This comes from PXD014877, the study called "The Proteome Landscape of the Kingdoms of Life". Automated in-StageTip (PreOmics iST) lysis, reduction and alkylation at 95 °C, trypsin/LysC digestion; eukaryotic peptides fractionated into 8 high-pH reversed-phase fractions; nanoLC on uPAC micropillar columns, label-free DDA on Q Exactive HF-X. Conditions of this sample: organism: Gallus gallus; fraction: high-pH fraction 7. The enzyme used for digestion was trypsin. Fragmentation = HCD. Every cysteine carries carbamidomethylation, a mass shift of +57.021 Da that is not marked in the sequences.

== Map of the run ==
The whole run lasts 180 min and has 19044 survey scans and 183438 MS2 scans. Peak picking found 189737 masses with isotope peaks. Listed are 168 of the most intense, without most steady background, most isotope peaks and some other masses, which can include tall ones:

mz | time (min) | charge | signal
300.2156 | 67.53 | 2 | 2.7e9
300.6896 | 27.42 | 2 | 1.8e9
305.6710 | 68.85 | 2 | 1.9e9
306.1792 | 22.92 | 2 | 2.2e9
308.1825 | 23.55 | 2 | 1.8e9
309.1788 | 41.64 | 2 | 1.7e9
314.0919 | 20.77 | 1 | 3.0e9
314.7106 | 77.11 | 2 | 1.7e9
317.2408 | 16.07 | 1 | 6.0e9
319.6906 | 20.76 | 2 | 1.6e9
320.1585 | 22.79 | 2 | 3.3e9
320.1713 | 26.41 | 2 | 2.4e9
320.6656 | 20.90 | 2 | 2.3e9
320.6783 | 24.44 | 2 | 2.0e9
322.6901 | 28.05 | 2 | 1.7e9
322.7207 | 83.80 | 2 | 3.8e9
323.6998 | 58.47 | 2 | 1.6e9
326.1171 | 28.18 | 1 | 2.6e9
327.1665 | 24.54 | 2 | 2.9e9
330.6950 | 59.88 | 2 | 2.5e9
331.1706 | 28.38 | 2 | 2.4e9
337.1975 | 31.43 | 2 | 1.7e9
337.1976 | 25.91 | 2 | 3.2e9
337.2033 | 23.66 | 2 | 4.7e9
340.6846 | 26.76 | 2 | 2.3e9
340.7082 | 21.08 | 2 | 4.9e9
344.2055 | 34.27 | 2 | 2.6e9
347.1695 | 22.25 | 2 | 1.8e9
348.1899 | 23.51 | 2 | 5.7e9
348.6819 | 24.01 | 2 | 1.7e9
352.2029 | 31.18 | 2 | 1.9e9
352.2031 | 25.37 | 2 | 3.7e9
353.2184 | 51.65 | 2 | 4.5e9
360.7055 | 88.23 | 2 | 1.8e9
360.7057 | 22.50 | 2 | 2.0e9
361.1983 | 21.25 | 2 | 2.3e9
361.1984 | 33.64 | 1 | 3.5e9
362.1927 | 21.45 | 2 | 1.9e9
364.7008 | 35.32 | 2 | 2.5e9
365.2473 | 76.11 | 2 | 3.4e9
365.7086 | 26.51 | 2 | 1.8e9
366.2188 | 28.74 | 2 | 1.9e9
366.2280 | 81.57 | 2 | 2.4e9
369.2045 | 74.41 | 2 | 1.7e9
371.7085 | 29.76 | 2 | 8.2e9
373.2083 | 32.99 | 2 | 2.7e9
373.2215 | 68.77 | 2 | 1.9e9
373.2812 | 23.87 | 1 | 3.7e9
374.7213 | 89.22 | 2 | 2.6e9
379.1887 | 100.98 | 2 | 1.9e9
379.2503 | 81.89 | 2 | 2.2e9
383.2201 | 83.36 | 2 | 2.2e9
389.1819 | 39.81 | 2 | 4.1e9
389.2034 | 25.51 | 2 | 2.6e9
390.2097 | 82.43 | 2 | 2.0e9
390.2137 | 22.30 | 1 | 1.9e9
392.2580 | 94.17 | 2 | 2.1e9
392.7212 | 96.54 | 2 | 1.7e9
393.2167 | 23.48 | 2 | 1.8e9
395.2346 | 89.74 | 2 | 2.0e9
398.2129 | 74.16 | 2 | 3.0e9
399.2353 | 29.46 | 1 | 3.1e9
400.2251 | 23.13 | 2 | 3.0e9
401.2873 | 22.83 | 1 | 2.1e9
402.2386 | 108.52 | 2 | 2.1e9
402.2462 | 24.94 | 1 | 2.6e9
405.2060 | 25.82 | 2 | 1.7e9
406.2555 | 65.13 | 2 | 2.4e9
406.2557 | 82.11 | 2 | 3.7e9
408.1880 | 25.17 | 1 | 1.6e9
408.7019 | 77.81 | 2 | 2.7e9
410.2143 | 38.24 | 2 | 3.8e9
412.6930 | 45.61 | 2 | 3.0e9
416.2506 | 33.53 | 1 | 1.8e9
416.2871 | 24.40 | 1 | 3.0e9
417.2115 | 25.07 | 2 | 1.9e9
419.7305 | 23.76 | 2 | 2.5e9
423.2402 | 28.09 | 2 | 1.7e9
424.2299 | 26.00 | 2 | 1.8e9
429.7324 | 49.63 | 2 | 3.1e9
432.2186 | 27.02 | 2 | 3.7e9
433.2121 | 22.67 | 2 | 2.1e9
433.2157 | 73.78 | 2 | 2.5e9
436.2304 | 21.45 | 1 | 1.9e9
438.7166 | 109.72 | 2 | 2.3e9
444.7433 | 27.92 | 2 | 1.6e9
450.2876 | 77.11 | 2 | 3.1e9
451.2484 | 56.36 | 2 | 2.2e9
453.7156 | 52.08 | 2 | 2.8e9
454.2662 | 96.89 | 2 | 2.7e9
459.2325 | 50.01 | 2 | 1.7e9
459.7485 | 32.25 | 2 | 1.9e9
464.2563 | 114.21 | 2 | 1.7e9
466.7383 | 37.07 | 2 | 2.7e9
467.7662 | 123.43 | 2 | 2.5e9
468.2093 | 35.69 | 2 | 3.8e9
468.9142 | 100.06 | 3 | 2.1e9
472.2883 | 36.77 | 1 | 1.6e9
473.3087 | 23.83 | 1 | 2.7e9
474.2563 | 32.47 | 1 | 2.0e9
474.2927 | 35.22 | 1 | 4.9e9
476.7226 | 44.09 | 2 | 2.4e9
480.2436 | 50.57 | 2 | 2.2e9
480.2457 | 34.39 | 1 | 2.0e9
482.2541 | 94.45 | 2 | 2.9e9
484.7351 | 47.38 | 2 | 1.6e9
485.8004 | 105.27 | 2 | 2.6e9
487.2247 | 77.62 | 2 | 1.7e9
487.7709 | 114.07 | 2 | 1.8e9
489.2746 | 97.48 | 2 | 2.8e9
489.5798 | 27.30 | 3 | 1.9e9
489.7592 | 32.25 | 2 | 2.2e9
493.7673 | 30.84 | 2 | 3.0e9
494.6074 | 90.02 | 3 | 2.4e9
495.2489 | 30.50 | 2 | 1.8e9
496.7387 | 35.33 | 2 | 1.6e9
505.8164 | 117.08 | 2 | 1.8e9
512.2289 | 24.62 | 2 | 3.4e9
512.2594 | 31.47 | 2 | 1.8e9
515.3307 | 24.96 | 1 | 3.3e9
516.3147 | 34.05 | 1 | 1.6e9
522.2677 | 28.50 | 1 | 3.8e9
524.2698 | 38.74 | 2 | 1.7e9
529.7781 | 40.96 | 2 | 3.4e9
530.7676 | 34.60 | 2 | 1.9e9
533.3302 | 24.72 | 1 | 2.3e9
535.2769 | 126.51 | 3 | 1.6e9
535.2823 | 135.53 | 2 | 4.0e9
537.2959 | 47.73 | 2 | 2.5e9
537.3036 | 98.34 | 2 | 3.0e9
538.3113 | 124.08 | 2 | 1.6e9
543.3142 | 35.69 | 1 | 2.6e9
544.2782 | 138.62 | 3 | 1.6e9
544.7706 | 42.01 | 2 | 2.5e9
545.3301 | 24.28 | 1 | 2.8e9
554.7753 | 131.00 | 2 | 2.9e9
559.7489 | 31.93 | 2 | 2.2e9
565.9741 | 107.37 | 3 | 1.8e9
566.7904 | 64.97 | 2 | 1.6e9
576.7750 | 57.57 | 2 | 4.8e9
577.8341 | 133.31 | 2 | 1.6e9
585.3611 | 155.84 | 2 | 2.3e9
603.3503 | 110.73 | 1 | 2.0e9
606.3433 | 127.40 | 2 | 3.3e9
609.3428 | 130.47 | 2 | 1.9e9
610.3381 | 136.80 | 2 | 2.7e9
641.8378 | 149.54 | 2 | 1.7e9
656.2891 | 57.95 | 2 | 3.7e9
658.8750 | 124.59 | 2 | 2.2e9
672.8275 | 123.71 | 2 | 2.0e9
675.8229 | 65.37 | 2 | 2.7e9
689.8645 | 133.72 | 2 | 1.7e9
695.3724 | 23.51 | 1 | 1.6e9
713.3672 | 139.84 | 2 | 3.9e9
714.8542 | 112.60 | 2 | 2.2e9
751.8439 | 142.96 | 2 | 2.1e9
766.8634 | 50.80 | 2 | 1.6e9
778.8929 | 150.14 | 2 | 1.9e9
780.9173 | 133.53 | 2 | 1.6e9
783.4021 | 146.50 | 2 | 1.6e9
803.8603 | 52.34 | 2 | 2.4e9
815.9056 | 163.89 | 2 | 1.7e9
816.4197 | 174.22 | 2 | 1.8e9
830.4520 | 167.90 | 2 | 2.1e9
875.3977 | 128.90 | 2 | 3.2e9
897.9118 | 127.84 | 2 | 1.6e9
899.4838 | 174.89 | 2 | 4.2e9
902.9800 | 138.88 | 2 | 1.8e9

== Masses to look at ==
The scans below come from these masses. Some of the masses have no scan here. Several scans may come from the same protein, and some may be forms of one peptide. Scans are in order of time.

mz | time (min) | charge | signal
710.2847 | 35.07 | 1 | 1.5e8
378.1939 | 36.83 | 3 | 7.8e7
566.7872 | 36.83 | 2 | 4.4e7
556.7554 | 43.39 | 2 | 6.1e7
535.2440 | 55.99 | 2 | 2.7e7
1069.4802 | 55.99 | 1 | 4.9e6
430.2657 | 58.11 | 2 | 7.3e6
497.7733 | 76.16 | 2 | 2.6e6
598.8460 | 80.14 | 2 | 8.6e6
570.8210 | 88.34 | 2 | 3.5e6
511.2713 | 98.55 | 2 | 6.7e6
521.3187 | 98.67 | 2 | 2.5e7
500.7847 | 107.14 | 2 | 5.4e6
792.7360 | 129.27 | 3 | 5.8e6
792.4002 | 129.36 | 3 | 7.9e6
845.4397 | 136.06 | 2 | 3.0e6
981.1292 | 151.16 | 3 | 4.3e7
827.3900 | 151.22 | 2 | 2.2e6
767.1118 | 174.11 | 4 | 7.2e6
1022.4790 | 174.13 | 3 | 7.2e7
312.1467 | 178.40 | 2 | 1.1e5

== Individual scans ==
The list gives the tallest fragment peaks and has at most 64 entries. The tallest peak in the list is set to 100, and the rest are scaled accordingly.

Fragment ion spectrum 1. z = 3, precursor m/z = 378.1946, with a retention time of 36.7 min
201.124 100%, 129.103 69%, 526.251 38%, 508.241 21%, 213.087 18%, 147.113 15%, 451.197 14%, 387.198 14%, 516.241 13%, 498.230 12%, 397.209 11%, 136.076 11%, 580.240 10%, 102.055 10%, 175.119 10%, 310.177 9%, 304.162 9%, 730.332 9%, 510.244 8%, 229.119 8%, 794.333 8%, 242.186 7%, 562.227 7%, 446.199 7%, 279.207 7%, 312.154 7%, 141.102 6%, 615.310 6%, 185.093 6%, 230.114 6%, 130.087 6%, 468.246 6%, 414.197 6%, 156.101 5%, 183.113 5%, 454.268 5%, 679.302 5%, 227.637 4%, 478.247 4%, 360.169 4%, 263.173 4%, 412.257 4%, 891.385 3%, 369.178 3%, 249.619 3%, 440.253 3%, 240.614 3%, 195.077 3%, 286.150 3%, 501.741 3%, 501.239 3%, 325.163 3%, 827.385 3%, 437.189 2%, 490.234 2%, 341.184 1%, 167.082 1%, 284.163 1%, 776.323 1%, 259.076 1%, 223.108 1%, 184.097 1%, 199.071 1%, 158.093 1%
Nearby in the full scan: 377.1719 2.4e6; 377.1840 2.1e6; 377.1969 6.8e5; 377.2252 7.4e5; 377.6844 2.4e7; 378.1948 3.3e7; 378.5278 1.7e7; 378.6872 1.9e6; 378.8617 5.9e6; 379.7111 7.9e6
Plausible peptides: {"LKPDVEM[Oxidation]ER": "99%"}
Matched peaks:
451.20  y3
387.20  y3-CH4SO
516.24  y4-CH4SO
580.24  y4
102.06  immonium E
175.12  y1
304.16  y2
730.33  y6-CH4SO
510.24  y8++
794.33  y6
242.19  b2
562.23  y4-H2O
446.20  y7++
615.31  y5-CH4SO
414.20  y7-CH4SO++
454.27  b4
679.30  y5
227.64  b4++
478.25  y8-CH4SO++
891.39  y7
286.15  y2-H2O
501.74  y8-H2O++ iso1
501.24  y8-H2O++
827.39  y7-CH4SO
437.19  y7-H2O++
776.32  y6-H2O
158.09  y1-NH3

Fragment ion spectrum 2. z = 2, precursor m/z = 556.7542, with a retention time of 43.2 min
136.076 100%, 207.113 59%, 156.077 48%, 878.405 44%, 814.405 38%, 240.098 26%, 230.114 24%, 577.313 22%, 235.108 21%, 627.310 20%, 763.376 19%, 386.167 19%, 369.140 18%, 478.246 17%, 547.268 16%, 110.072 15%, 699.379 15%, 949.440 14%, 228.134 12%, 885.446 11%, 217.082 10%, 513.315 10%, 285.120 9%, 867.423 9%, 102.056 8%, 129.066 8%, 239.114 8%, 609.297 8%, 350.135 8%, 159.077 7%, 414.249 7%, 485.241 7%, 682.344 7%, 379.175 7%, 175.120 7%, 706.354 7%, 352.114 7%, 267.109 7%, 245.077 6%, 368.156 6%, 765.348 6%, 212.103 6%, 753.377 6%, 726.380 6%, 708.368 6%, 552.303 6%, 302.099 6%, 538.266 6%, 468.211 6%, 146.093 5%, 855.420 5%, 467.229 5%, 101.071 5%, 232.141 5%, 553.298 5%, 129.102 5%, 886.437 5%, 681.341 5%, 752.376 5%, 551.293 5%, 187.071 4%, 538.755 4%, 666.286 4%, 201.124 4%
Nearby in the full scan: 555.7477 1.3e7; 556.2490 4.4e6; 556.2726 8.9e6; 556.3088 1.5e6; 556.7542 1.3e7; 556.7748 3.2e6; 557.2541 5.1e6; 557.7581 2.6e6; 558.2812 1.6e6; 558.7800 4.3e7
Plausible peptides: {"YADGEVVM[Oxidation]GR": "99%"}
Matched peaks:
136.08  immonium Y
207.11  a2
878.41  y8
814.41  y8-CH4SO
577.31  y5
235.11  b2
763.38  y7
478.25  y4
699.38  y7-CH4SO
949.44  y9
885.45  y9-CH4SO
513.32  y5-CH4SO
102.06  immonium E
350.14  b3
414.25  y4-CH4SO
379.18  y3
175.12  y1
706.35  y6
302.10  int DGE
232.14  y2

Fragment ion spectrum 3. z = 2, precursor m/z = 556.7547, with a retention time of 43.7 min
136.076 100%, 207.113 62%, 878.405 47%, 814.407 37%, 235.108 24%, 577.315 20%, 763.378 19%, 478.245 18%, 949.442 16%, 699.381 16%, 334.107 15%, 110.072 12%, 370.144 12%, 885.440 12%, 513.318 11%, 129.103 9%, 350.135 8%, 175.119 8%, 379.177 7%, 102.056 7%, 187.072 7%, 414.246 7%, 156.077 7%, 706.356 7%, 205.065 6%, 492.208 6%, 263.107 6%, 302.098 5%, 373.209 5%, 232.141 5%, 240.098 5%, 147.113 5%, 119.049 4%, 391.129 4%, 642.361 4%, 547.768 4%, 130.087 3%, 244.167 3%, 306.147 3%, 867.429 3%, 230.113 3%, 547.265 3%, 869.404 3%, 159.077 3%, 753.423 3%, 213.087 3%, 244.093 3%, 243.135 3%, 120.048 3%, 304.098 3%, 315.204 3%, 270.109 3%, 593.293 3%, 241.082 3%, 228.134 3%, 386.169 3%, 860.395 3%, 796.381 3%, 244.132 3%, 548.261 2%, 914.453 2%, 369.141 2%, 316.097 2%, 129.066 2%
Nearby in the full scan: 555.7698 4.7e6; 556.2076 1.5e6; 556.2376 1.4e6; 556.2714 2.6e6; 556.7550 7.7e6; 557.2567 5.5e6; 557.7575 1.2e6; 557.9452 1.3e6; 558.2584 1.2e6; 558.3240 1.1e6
The same precursor as scan 2. Shared peaks include scan 2's y2, y3, y4, y5, y6, y7, y8 and y9.
Plausible peptides: {"YADGEVVM[Oxidation]GR": "99%"}
Matched peaks:
136.08  immonium Y
207.11  a2
878.41  y8
814.41  y8-CH4SO
235.11  b2
577.32  y5
763.38  y7
478.25  y4
949.44  y9
699.38  y7-CH4SO
885.44  y9-CH4SO
513.32  y5-CH4SO
350.14  b3
175.12  y1
379.18  y3
102.06  immonium E
187.07  int AD
414.25  y4-CH4SO
706.36  y6
205.07  int M[Oxidation]G
302.10  int DGE
232.14  y2
642.36  y6-CH4SO
159.08  int AD-CO
244.09  int ADG
860.40  y8-H2O

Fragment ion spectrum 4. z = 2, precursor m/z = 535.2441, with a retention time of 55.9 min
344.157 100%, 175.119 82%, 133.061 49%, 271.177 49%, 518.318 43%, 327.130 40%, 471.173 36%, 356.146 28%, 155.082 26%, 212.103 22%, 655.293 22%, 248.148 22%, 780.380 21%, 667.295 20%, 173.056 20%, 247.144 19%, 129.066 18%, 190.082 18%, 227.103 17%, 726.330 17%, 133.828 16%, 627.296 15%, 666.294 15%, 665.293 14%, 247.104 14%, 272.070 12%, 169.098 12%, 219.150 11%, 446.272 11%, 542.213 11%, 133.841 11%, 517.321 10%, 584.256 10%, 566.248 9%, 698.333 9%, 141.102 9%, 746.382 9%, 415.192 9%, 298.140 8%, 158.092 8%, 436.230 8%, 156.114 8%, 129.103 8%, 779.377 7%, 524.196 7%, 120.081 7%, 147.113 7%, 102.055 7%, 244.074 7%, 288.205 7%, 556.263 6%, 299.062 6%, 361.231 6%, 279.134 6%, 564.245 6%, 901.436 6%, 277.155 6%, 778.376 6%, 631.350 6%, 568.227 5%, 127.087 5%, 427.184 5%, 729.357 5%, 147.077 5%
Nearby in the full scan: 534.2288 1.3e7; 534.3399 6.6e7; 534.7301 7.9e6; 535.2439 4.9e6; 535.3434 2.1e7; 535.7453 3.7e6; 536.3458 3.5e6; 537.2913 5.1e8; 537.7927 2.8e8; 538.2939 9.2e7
Plausible peptides: {"APEEDLAPGGN": "99%"}
Matched peaks:
344.16  y4
133.06  y1
327.13  y4-NH3
471.17  int PEED
356.15  int PEE
212.10  int PGG
655.29  b6
173.06  y2-NH3
190.08  y2
726.33  b7
627.30  a6
247.10  y3
169.10  b2
542.21  b5
584.26  int PEEDL
698.33  a7
141.10  a2
415.19  y5
298.14  b3
524.20  b5-H2O
102.06  immonium E
427.18  b4

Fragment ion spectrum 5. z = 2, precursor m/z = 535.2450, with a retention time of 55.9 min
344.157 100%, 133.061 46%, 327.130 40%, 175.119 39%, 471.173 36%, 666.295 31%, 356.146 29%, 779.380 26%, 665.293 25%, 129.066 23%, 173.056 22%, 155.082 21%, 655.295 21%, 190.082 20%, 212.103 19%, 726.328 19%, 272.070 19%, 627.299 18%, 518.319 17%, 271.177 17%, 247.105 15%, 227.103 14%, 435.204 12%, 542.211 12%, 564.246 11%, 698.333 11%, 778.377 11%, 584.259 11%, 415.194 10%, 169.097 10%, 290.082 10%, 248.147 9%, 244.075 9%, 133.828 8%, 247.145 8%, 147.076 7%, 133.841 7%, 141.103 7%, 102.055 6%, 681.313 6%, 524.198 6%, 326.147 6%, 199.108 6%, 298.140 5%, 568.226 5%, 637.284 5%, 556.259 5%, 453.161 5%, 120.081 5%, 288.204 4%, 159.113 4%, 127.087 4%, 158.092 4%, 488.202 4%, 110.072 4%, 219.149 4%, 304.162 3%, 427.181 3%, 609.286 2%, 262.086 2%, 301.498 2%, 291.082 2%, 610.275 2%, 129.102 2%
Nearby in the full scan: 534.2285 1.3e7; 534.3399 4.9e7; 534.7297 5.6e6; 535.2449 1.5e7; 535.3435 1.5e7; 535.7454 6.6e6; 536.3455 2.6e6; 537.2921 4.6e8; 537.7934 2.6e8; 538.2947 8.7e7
Same precursor as scan 4 and at about the same time. Shared peaks include scan 4's b5, b6, b7, y1, y2, y3, y4 and y5.
Plausible peptides: {"APEEDLAPGGN": "99%"}
Matched peaks:
344.16  y4
133.06  y1
327.13  y4-NH3
471.17  int PEED
356.15  int PEE
173.06  y2-NH3
655.30  b6
190.08  y2
212.10  int PGG
726.33  b7
627.30  a6
247.11  y3
542.21  b5
698.33  a7
584.26  int PEEDL
415.19  y5
169.10  b2
141.10  a2
102.06  immonium E
524.20  b5-H2O
326.15  y4-H2O
298.14  b3
637.28  b6-H2O
427.18  b4

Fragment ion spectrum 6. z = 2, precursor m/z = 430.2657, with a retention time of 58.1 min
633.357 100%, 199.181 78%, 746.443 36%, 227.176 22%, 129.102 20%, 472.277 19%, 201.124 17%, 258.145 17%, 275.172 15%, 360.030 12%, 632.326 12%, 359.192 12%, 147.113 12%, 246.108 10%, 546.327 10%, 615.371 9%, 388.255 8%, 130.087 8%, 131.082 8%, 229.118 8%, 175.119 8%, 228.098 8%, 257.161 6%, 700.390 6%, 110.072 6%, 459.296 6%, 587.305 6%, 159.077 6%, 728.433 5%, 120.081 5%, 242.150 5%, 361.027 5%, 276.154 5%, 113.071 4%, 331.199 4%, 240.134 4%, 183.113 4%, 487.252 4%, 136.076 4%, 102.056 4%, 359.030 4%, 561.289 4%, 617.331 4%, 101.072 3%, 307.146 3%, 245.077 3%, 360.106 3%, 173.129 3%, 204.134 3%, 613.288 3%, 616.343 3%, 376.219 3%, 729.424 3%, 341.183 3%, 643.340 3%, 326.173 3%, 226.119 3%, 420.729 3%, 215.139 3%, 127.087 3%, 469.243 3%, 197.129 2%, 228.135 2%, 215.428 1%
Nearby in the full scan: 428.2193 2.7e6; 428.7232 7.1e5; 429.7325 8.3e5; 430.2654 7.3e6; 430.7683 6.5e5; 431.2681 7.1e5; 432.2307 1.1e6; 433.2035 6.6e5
Plausible peptides: {"ILSSALQK": "98%"}
Matched peaks:
633.36  y6
199.18  a2
746.44  y7
227.18  b2
129.10  y1-H2O
472.28  b5
201.12  int LS
258.15  y2-NH3
275.17  y2
359.19  int LSSA
147.11  y1
246.11  int SSA
546.33  y5
388.26  y3
130.09  y1-NH3
131.08  int SA-CO
228.10  int SSA-H2O
257.16  y2-H2O
459.30  y4
159.08  int SA
728.43  y7-H2O
242.15  int LQ
183.11  int LS-H2O
101.07  immonium Q
173.13  int LS-CO

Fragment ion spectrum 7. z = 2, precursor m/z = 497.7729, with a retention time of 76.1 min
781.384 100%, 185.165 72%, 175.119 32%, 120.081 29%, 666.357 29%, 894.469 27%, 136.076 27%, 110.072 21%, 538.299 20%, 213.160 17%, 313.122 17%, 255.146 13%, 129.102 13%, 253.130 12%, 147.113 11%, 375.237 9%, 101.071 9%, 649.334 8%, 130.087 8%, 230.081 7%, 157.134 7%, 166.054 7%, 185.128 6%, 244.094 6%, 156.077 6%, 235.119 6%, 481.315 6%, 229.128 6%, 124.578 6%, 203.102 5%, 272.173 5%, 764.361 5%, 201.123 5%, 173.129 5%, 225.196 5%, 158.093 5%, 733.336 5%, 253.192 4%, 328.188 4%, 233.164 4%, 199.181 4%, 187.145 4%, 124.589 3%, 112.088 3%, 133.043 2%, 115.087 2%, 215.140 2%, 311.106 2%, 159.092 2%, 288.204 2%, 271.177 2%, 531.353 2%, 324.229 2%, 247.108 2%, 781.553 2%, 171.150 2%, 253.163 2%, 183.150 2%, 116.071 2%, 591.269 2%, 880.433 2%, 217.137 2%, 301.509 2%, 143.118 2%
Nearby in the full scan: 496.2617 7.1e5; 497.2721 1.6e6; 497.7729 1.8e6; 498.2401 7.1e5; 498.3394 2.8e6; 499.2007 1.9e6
Plausible peptides: {"VLDQYSLR with an M+1 precursor": "99%"}
Matched peaks:
781.38  y6
185.17  a2
175.12  y1
666.36  y5
894.47  y7
136.08  immonium Y
538.30  y4
213.16  b2
375.24  y3
101.07  immonium Q
649.33  y5-NH3
244.09  int DQ
764.36  y6-NH3
201.12  int SL
173.13  int SL-CO
158.09  y1-NH3
328.19  b3
112.09  immonium R-NH3
288.20  y2
271.18  y2-NH3

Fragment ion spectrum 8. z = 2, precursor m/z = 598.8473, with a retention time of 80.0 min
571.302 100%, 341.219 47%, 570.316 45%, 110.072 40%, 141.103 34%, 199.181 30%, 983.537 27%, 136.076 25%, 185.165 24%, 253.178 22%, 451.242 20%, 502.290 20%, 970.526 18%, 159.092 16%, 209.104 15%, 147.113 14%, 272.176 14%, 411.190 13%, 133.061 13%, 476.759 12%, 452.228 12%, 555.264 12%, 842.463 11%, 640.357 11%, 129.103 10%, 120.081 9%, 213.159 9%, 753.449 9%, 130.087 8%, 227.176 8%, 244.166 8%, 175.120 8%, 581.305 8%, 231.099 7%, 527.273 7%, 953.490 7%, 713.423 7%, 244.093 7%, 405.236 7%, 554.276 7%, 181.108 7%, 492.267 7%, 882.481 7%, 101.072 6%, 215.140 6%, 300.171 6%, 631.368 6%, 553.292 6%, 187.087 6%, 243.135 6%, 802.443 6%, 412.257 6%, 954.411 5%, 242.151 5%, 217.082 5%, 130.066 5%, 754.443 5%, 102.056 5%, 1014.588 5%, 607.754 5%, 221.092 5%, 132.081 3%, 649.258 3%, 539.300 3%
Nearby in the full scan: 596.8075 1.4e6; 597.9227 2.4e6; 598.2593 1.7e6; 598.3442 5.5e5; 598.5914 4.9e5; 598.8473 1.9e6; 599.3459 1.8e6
Plausible peptides: {"IIQETSLAPPK": "99%"}
Matched peaks:
341.22  y3
199.18  a2
970.53  y9
147.11  y1
476.76  y9-H2O++
842.46  y8
129.10  y1-H2O
130.09  y1-NH3
227.18  b2
244.17  y2
953.49  y9-NH3
713.42  y7
101.07  immonium Q
412.26  y4
102.06  immonium E

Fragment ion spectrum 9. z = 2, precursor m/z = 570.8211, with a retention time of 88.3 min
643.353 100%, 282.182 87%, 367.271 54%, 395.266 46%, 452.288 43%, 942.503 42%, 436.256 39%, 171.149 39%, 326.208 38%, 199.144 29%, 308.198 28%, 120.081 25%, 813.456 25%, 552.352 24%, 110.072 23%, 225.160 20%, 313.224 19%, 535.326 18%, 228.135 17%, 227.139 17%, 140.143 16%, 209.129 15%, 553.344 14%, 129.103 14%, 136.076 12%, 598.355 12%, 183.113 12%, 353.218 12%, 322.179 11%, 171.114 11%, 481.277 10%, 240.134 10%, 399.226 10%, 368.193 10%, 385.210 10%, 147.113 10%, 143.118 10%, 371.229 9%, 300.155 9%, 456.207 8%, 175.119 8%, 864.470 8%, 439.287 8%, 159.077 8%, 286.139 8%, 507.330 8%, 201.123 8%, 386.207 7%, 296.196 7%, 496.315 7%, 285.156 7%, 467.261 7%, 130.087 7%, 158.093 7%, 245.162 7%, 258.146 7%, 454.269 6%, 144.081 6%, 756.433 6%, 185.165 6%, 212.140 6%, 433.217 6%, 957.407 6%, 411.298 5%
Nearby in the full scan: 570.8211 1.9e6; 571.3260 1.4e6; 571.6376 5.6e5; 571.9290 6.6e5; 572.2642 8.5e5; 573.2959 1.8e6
Plausible peptides: {"VVEGLPLSNGR": "99%"}
Matched peaks:
643.35  y6
942.50  y9
171.15  a2
199.14  b2
813.46  y8
322.18  y6++
399.23  int VEGL
385.21  b4
300.16  int EGL
175.12  y1
286.14  int VEG
158.09  y1-NH3
756.43  y7
433.22  y4

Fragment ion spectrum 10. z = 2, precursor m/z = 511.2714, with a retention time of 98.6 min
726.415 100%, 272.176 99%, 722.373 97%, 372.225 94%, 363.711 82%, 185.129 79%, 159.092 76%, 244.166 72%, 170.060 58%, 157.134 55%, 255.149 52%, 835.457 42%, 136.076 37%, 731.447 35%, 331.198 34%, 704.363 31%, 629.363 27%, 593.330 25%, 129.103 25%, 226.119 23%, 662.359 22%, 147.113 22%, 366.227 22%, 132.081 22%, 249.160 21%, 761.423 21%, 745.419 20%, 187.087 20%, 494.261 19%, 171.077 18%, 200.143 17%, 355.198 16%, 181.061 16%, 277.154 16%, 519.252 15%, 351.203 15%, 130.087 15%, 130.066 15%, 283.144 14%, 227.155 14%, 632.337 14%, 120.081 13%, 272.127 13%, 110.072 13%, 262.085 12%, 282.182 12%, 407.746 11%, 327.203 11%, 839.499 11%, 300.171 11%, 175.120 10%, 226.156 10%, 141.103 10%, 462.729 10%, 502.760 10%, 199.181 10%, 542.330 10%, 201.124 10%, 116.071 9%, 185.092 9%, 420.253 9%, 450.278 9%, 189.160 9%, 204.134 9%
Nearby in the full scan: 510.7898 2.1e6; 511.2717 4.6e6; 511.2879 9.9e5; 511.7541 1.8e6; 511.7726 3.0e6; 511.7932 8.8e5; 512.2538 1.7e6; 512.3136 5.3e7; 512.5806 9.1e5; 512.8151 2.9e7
Plausible peptides: {"WIEVYSPK": "99%"}
Matched peaks:
272.18  a2
722.37  y6
159.09  immonium W
244.17  y2
835.46  y7
136.08  immonium Y
331.20  y3
704.36  y6-H2O
593.33  y5
129.10  y1-H2O
147.11  y1
494.26  y4
130.09  y1-NH3
300.17  b2
226.16  y2-H2O
502.76  p-NH3++

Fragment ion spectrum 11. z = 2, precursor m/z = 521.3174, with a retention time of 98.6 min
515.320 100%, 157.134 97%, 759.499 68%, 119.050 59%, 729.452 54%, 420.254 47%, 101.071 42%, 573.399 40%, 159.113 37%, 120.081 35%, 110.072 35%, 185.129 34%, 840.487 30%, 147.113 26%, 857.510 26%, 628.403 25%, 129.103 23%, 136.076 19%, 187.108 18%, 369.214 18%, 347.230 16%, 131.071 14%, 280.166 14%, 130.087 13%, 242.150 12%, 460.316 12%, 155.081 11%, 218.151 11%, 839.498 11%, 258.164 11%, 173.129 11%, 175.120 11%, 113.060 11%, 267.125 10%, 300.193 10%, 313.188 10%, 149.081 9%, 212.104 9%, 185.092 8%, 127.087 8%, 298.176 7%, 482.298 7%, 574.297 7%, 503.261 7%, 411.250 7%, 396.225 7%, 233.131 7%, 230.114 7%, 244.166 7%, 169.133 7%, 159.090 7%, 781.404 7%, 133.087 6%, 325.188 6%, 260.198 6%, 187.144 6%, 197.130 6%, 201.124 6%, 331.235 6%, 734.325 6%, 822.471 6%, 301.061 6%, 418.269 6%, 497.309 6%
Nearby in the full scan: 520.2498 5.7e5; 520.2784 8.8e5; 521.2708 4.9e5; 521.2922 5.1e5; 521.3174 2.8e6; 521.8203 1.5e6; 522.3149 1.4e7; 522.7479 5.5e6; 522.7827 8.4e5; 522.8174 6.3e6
Plausible peptides: {"ALQTLPSLAK": "99%"}
Matched peaks:
515.32  y5
157.13  a2
729.45  y7
420.25  y8-H2O++
101.07  immonium Q
185.13  b2
840.49  y8-NH3
147.11  y1
857.51  y8
628.40  y6
129.10  y1-H2O
369.21  int PSLA
280.17  int LPS-H2O
130.09  y1-NH3
242.15  int LQ
218.15  y2
839.50  y8-H2O
258.16  y5++
313.19  b3
212.10  int QT-H2O
185.09  int PS
298.18  int LPS
396.23  b4-H2O
230.11  int QT
201.12  y2-NH3
331.24  y3
418.27  y4
497.31  y5-H2O

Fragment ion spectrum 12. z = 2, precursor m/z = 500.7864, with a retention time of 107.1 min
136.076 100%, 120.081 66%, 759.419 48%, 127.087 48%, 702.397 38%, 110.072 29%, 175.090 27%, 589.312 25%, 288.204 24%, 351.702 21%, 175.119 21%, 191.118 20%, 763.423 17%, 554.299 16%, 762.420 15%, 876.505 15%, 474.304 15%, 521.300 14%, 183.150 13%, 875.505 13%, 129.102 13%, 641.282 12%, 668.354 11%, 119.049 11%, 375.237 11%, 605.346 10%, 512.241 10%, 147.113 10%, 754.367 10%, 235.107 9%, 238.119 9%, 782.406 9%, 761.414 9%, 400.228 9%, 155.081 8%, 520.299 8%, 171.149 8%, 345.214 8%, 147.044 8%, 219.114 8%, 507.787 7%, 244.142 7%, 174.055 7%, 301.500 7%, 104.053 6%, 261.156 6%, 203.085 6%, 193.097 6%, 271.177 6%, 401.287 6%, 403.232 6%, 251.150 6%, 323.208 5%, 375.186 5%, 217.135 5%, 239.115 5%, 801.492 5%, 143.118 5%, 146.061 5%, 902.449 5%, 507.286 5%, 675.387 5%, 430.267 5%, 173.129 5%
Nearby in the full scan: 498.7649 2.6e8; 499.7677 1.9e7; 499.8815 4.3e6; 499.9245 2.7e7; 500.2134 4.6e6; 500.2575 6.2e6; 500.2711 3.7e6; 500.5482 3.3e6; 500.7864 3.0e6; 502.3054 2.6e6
Plausible peptides: {"AGLGPMVSIR": "99%"}
Matched peaks:
759.42  y7
702.40  y6
288.20  y2
351.70  y6++
175.12  y1
474.30  y4
375.24  y3
605.35  y5
104.05  immonium M
271.18  y2-NH3

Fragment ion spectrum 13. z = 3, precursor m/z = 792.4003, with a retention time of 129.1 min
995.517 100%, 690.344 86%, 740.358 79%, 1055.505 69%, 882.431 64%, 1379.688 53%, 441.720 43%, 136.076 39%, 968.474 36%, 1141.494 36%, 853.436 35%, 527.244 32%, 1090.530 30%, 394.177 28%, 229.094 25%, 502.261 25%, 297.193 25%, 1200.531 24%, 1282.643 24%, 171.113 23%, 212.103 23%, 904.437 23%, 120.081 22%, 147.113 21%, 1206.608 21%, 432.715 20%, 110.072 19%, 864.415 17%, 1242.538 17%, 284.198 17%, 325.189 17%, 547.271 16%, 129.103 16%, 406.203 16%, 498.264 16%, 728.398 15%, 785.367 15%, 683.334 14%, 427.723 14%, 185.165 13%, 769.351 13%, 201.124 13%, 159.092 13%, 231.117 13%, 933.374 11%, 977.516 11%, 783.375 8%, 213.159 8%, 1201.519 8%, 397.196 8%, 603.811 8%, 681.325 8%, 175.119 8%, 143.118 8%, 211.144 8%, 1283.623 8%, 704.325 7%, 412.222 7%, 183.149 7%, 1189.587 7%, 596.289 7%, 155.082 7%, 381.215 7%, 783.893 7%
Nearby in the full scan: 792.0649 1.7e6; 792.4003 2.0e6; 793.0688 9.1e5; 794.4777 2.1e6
Plausible peptides: {"LPTSSSHTALPGGLSDLGSNTSFK with an M+1 precursor": "99%"}
Matched peaks:
995.52  b10
690.34  y14++
740.36  y7
1055.51  y10
882.43  b9
1379.69  y14
441.72  b9++
968.47  y9
853.44  y8
527.24  int PGGLSD
1282.64  y13
171.11  int GL
212.10  int PGG
120.08  immonium F
147.11  y1
1206.61  b13
432.72  b9-H2O++
110.07  immonium H
864.42  b9-H2O
284.20  a3
325.19  int LPGG
129.10  y1-H2O
406.20  b8++
498.26  b10++
683.33  y6
201.12  int LS
977.52  b10-H2O
397.20  b8-H2O++
603.81  b13++
143.12  int GL-CO
211.14  b2
412.22  int PGGLS
183.15  a2
155.08  int PG
381.22  y3

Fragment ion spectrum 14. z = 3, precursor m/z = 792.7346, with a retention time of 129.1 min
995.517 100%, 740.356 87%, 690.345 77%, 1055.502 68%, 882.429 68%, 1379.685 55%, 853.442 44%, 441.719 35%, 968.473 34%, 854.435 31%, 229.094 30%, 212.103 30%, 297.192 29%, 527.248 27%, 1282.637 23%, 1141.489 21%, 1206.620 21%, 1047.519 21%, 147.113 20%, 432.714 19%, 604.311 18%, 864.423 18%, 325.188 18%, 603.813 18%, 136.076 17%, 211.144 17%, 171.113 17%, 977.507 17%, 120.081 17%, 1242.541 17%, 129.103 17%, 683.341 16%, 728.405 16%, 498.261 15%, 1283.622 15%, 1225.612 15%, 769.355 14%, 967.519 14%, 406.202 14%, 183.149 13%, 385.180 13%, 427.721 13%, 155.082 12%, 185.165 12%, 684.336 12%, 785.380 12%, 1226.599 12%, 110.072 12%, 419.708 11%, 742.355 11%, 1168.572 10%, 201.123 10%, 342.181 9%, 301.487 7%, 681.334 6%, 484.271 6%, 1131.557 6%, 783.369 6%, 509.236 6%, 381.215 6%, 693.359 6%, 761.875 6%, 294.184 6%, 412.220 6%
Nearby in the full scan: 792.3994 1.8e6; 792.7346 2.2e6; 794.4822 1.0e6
Plausible peptides: {"LPTSSSHTALPGGLSDLGSNTSFK with an M+2 precursor": "99%"}
Matched peaks:
995.52  b10
740.36  y7
690.35  y14++
1055.50  y10
882.43  b9
1379.69  y14
853.44  y8
441.72  b9++
968.47  y9
854.44  a9
212.10  int PGG
527.25  int PGGLSD
1282.64  y13
1206.62  b13
147.11  y1
432.71  b9-H2O++
604.31  y12-H2O++
864.42  b9-H2O
325.19  int LPGG
603.81  b13++
211.14  b2
171.11  int GL
977.51  b10-H2O
120.08  immonium F
129.10  y1-H2O
683.34  y6
498.26  b10++
1225.61  y12
967.52  a10
406.20  b8++
183.15  a2
155.08  int PG
110.07  immonium H
1168.57  y11
201.12  int LS
681.33  y14-H2O++
381.22  y3
294.18  y2
412.22  int PGGLS

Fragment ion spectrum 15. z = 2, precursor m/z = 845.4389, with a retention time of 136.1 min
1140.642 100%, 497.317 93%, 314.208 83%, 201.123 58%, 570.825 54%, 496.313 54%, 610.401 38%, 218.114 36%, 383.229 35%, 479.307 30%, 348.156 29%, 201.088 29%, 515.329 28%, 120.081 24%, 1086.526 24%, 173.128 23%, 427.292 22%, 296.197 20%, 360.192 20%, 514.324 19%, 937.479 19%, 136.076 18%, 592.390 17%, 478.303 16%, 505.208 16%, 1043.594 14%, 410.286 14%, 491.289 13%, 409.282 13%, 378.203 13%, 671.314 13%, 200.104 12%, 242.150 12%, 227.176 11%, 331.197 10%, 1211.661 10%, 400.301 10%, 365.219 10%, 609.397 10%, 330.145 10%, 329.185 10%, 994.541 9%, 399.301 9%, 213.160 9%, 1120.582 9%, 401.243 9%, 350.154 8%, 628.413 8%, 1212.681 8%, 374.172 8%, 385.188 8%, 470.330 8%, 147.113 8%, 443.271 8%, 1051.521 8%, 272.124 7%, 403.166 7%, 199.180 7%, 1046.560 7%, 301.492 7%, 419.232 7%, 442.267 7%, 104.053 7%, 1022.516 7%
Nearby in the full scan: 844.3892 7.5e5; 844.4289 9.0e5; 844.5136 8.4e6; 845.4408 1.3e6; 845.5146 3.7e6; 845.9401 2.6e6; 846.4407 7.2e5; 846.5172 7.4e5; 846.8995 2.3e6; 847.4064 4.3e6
Plausible peptides: {"EAFMAPPYGQQPLIK": "99%"}
Matched peaks:
1140.64  y10
570.83  y10++
348.16  b3
201.09  b2
120.08  immonium F
136.08  immonium Y
1043.59  y9
671.31  int PPYGQQ
330.15  b3-H2O
350.15  int AFM
470.33  y4
147.11  y1
104.05  immonium M

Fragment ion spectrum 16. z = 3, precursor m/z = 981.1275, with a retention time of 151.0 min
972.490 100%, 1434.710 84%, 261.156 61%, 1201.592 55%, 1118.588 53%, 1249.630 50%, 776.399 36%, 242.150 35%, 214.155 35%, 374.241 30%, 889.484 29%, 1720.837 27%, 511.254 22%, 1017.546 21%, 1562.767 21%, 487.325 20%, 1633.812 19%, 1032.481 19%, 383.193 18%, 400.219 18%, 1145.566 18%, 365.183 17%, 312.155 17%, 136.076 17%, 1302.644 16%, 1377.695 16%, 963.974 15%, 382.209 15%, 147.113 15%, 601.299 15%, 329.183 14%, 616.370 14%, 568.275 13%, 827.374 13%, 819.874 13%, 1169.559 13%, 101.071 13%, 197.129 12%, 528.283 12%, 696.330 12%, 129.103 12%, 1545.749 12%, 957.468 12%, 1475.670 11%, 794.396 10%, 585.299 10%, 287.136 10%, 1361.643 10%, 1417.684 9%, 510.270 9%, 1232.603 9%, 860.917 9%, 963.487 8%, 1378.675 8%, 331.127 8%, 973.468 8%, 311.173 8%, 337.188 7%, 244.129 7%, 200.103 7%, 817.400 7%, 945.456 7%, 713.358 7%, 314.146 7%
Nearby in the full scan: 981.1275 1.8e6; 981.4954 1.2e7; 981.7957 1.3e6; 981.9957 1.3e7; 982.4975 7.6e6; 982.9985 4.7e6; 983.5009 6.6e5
Plausible peptides: {"[Acetyl]-M[Oxidation]LCVQPDSTGFNRQMTQLCELINK": "80%", "[Acetyl]-MLCVQPDSTGFNRQM[Oxidation]TQLCELINK": "10%"}
Same sequence; the site is what is uncertain.
Matched peaks (top candidate):
261.16  y2
1118.59  y9
1249.63  y10
776.40  y6
374.24  y3
889.48  y7
1017.55  y8
487.33  y4
1377.70  y11
147.11  y1
616.37  y5
101.07  immonium Q
129.10  y1-H2O
1232.60  y10-NH3
244.13  y2-NH3
Likely interfering peptide: AENRPTFSEISENYTPFYYQNLEK, 3+, precursor 980.79. Ions: y7 957.47, b9 1032.48, b10 1145.57, y9 1201.59, y10 1302.64, b12 1361.64, b13 1475.67

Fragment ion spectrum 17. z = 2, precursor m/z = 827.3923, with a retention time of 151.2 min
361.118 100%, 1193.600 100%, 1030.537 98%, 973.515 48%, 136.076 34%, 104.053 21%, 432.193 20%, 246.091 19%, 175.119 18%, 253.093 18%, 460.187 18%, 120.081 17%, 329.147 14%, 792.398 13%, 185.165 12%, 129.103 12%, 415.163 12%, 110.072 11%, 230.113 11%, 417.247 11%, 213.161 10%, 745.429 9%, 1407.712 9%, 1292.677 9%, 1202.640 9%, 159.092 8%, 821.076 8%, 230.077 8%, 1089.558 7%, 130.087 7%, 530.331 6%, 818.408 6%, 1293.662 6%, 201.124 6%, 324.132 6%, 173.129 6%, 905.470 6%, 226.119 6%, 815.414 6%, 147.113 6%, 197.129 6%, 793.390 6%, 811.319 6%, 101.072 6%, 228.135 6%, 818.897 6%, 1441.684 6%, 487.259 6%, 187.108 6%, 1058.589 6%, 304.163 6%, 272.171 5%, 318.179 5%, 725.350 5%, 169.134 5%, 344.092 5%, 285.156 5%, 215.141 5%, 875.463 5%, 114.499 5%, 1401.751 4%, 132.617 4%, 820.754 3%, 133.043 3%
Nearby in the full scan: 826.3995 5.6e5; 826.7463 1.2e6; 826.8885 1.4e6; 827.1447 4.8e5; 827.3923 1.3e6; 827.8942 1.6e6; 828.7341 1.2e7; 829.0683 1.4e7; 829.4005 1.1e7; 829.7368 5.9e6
Plausible peptides: {"MNDVYGPMSQILER with an M+1 precursor": "99%"}
Matched peaks:
361.12  b3
1193.60  y10
1030.54  y9
973.52  y8
136.08  immonium Y
104.05  immonium M
432.19  a4
246.09  b2
175.12  y1
460.19  b4
329.15  int NDV
417.25  y3
1292.68  y11
230.08  int ND
530.33  y4
101.07  immonium Q
487.26  y8++
304.16  y2
344.09  b3-NH3

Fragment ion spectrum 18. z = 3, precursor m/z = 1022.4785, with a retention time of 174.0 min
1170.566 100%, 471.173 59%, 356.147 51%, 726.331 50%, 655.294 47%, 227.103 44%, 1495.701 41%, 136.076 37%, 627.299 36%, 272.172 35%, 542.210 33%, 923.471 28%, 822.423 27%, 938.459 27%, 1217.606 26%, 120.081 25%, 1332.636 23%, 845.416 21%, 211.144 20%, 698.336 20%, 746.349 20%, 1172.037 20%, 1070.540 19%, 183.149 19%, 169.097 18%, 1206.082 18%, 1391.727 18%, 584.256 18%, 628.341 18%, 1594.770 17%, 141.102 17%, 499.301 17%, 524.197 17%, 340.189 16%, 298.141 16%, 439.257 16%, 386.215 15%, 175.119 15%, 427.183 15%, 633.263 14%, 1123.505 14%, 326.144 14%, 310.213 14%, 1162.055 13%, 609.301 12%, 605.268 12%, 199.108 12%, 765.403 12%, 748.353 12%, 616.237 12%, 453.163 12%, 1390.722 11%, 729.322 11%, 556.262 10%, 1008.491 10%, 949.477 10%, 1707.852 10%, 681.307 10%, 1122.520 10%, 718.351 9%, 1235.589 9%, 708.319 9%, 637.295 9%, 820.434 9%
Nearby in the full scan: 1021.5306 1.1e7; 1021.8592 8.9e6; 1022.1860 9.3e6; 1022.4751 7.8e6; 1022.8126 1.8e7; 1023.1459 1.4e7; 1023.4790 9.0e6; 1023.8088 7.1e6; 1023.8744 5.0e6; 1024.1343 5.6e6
Relative to scan 5, this peptide measures about 1995.94 Da heavier. The peaks in common include scan 5's b2, b3, b4, b5, b6 and b7.
Plausible peptides: {"APEEDLAPGGNSGYLVYDFFTGHELNPR": "99%"}
Matched peaks:
1170.57  y21++
471.17  int PEED
356.15  int PEE
726.33  b7
655.29  b6
227.10  int PE
1495.70  y12
136.08  immonium Y
627.30  a6
272.17  y2
542.21  b5
923.47  y8
822.42  y7
1217.61  y10
120.08  immonium F
1332.64  y11
698.34  a7
1070.54  y9
169.10  b2
1206.08  y22++
584.26  int PEEDL
628.34  y5
1594.77  y13
141.10  a2
499.30  y4
524.20  b5-H2O
298.14  b3
386.22  y3
175.12  y1
427.18  b4
326.14  int PGGN
609.30  y10++
199.11  int PE-CO
765.40  y6
748.35  y12++
1707.85  y14
708.32  b7-H2O

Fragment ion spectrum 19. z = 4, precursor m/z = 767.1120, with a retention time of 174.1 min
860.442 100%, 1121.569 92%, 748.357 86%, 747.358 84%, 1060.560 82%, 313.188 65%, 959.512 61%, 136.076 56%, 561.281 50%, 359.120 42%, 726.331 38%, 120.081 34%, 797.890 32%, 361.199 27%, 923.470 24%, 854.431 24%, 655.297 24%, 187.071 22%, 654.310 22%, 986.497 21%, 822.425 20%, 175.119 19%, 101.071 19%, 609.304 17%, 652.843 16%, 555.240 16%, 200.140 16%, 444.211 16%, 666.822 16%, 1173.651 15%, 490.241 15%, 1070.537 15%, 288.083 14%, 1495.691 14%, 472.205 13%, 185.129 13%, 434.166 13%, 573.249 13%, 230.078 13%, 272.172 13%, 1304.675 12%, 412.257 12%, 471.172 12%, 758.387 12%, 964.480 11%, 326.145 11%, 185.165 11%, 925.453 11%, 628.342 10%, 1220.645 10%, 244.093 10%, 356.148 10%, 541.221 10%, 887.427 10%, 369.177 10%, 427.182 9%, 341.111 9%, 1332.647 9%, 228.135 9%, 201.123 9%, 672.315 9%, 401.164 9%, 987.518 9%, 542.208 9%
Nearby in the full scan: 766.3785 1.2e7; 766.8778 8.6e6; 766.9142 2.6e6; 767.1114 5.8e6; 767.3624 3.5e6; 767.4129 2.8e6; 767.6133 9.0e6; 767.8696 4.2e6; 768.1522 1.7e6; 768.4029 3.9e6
Same neutral mass as scan 18, at another charge and at about the same time. Shared peaks include that scan's y5, y7, y8, y9, y10++, y11, y12 and y12++.
Plausible peptides: {"APEEDLAPGGNSGYLVYDFFTGHELNPR": "99%"}
Matched peaks:
748.36  y12++
136.08  immonium Y
726.33  b7
120.08  immonium F
797.89  y13++
923.47  y8
854.43  y14++
655.30  b6
822.43  y7
175.12  y1
609.30  y10++
666.82  y11++
1070.54  y9
1495.69  y12
272.17  y2
471.17  int PEED
964.48  y16++
326.15  int PGGN
628.34  y5
356.15  int PEE
427.18  b4
1332.65  y11
672.32  y17+++
542.21  b5
Likely interfering peptide: ADGDLTVLWAEWR, 2+, precursor 766.38. Ions: b2 187.07, b3 244.09, b4 359.12, y2 361.20, b5 472.21, y3 490.24, y4 561.28, b6 573.25, y5 747.36, y6 860.44, y7 959.51, y8 1060.56, y9 1173.65

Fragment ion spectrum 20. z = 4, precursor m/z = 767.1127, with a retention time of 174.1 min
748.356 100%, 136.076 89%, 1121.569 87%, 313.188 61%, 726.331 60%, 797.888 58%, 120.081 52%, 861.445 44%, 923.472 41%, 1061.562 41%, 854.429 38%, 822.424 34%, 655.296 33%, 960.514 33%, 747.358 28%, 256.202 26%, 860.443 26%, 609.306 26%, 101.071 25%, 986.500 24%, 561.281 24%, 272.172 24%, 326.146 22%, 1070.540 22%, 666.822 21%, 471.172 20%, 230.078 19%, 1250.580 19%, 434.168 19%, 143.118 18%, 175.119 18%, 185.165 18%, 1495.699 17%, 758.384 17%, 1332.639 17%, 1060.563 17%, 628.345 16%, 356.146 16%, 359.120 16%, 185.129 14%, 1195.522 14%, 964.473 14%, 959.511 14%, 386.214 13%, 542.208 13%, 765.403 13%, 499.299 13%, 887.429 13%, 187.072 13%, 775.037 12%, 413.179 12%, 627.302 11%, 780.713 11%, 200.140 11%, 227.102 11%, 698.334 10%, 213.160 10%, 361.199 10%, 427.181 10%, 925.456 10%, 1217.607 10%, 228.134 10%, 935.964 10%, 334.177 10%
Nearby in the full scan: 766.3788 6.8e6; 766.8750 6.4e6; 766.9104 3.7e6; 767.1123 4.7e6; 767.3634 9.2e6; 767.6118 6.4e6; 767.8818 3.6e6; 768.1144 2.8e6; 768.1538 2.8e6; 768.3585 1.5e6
Same precursor as scan 19 and at about the same time. Recurring here: that scan's y10++, y11, y11++, y12, y12++, y13++, y14++ and y16++.
Plausible peptides: {"APEEDLAPGGNSGYLVYDFFTGHELNPR": "99%"}
Matched peaks:
748.36  y12++
136.08  immonium Y
726.33  b7
797.89  y13++
120.08  immonium F
923.47  y8
854.43  y14++
822.42  y7
655.30  b6
609.31  y10++
272.17  y2
326.15  int PGGN
1070.54  y9
666.82  y11++
471.17  int PEED
175.12  y1
185.17  int LV-CO
1495.70  y12
1332.64  y11
628.35  y5
356.15  int PEE
185.13  int LA
1195.52  b13
964.47  y16++
386.21  y3
542.21  b5
765.40  y6
499.30  y4
413.18  int PGGNS
627.30  a6
780.71  y21+++
200.14  int LN-CO
227.10  int PE
698.33  a7
213.16  int LV
427.18  b4
1217.61  y10
228.13  int LN
935.96  y15++
334.18  int GYL
Likely interfering peptide: ADGDLTVLWAEWR, 2+, precursor 766.38. Ions: b2 187.07, b4 359.12, y2 361.20, y4 561.28, y5 747.36, y6 860.44, y7 959.51, y8 1060.56

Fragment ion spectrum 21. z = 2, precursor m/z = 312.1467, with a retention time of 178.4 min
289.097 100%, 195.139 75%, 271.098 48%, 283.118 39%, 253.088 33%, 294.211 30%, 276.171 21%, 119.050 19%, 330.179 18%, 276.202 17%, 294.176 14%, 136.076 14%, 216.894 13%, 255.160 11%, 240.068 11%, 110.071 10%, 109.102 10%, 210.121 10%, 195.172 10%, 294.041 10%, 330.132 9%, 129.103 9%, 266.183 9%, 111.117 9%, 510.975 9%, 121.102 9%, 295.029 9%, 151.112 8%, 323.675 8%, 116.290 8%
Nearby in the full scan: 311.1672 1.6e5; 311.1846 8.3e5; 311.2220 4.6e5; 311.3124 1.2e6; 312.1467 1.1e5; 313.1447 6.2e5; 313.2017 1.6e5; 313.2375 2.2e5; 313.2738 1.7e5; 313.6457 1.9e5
Plausible peptides: unknown

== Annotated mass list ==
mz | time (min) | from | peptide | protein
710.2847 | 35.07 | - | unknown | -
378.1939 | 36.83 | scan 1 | LKPDVEM[Oxidation]ER | LBR
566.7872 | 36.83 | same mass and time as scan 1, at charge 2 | LKPDVEM[Oxidation]ER | LBR
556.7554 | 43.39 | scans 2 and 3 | YADGEVVM[Oxidation]GR | LBR
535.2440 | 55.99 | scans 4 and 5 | APEEDLAPGGN | LBR
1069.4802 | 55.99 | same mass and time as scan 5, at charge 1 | APEEDLAPGGN | LBR
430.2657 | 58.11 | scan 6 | ILSSALQK | DENND4A
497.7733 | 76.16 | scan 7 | VLDQYSLR with an M+1 precursor | LBR
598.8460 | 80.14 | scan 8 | IIQETSLAPPK | LBR
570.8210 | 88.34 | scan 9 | VVEGLPLSNGR | a variant or close relative of LBR
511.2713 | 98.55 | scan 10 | WIEVYSPK | KDM3A
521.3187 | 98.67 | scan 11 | ALQTLPSLAK | KDM3A
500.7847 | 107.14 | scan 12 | AGLGPMVSIR | KDM3A
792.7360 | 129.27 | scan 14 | LPTSSSHTALPGGLSDLGSNTSFK with an M+2 precursor | DENND4A
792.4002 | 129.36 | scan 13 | LPTSSSHTALPGGLSDLGSNTSFK with an M+1 precursor | DENND4A
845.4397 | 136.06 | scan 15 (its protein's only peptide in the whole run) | EAFMAPPYGQQPLIK | PSENEN (rests on one peptide)
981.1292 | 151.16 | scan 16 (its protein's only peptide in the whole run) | [Acetyl]-M[Oxidation]LCVQPDSTGFNRQMTQLCELINK (site uncertain) | Cops3 (rests on one peptide)
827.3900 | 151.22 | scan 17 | MNDVYGPMSQILER with an M+1 precursor | DENND4A
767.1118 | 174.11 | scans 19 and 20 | APEEDLAPGGNSGYLVYDFFTGHELNPR | LBR
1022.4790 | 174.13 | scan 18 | APEEDLAPGGNSGYLVYDFFTGHELNPR | LBR
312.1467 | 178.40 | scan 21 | unknown | -

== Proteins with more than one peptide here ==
- Scans 1, 2, 3, 4, 5, 7, 8, 9, 18, 19 and 20: 7 peptides of Delta(14)-sterol reductase LBR (LBR, P23913) or of its close relatives.
- Scans 6, 13, 14 and 17: 3 peptides of DENN domain containing 4A (DENND4A, A0A8V0Z3U9). These scans cover residues 889-912, 1068-1075 and 1793-1806 of its 1883 residues.
- Scans 10, 11 and 12: 3 peptides of Lysine-specific demethylase 3A (KDM3A, Q5ZIX8). These scans cover residues 72-79, 118-127 and 855-864 of its 1325 residues.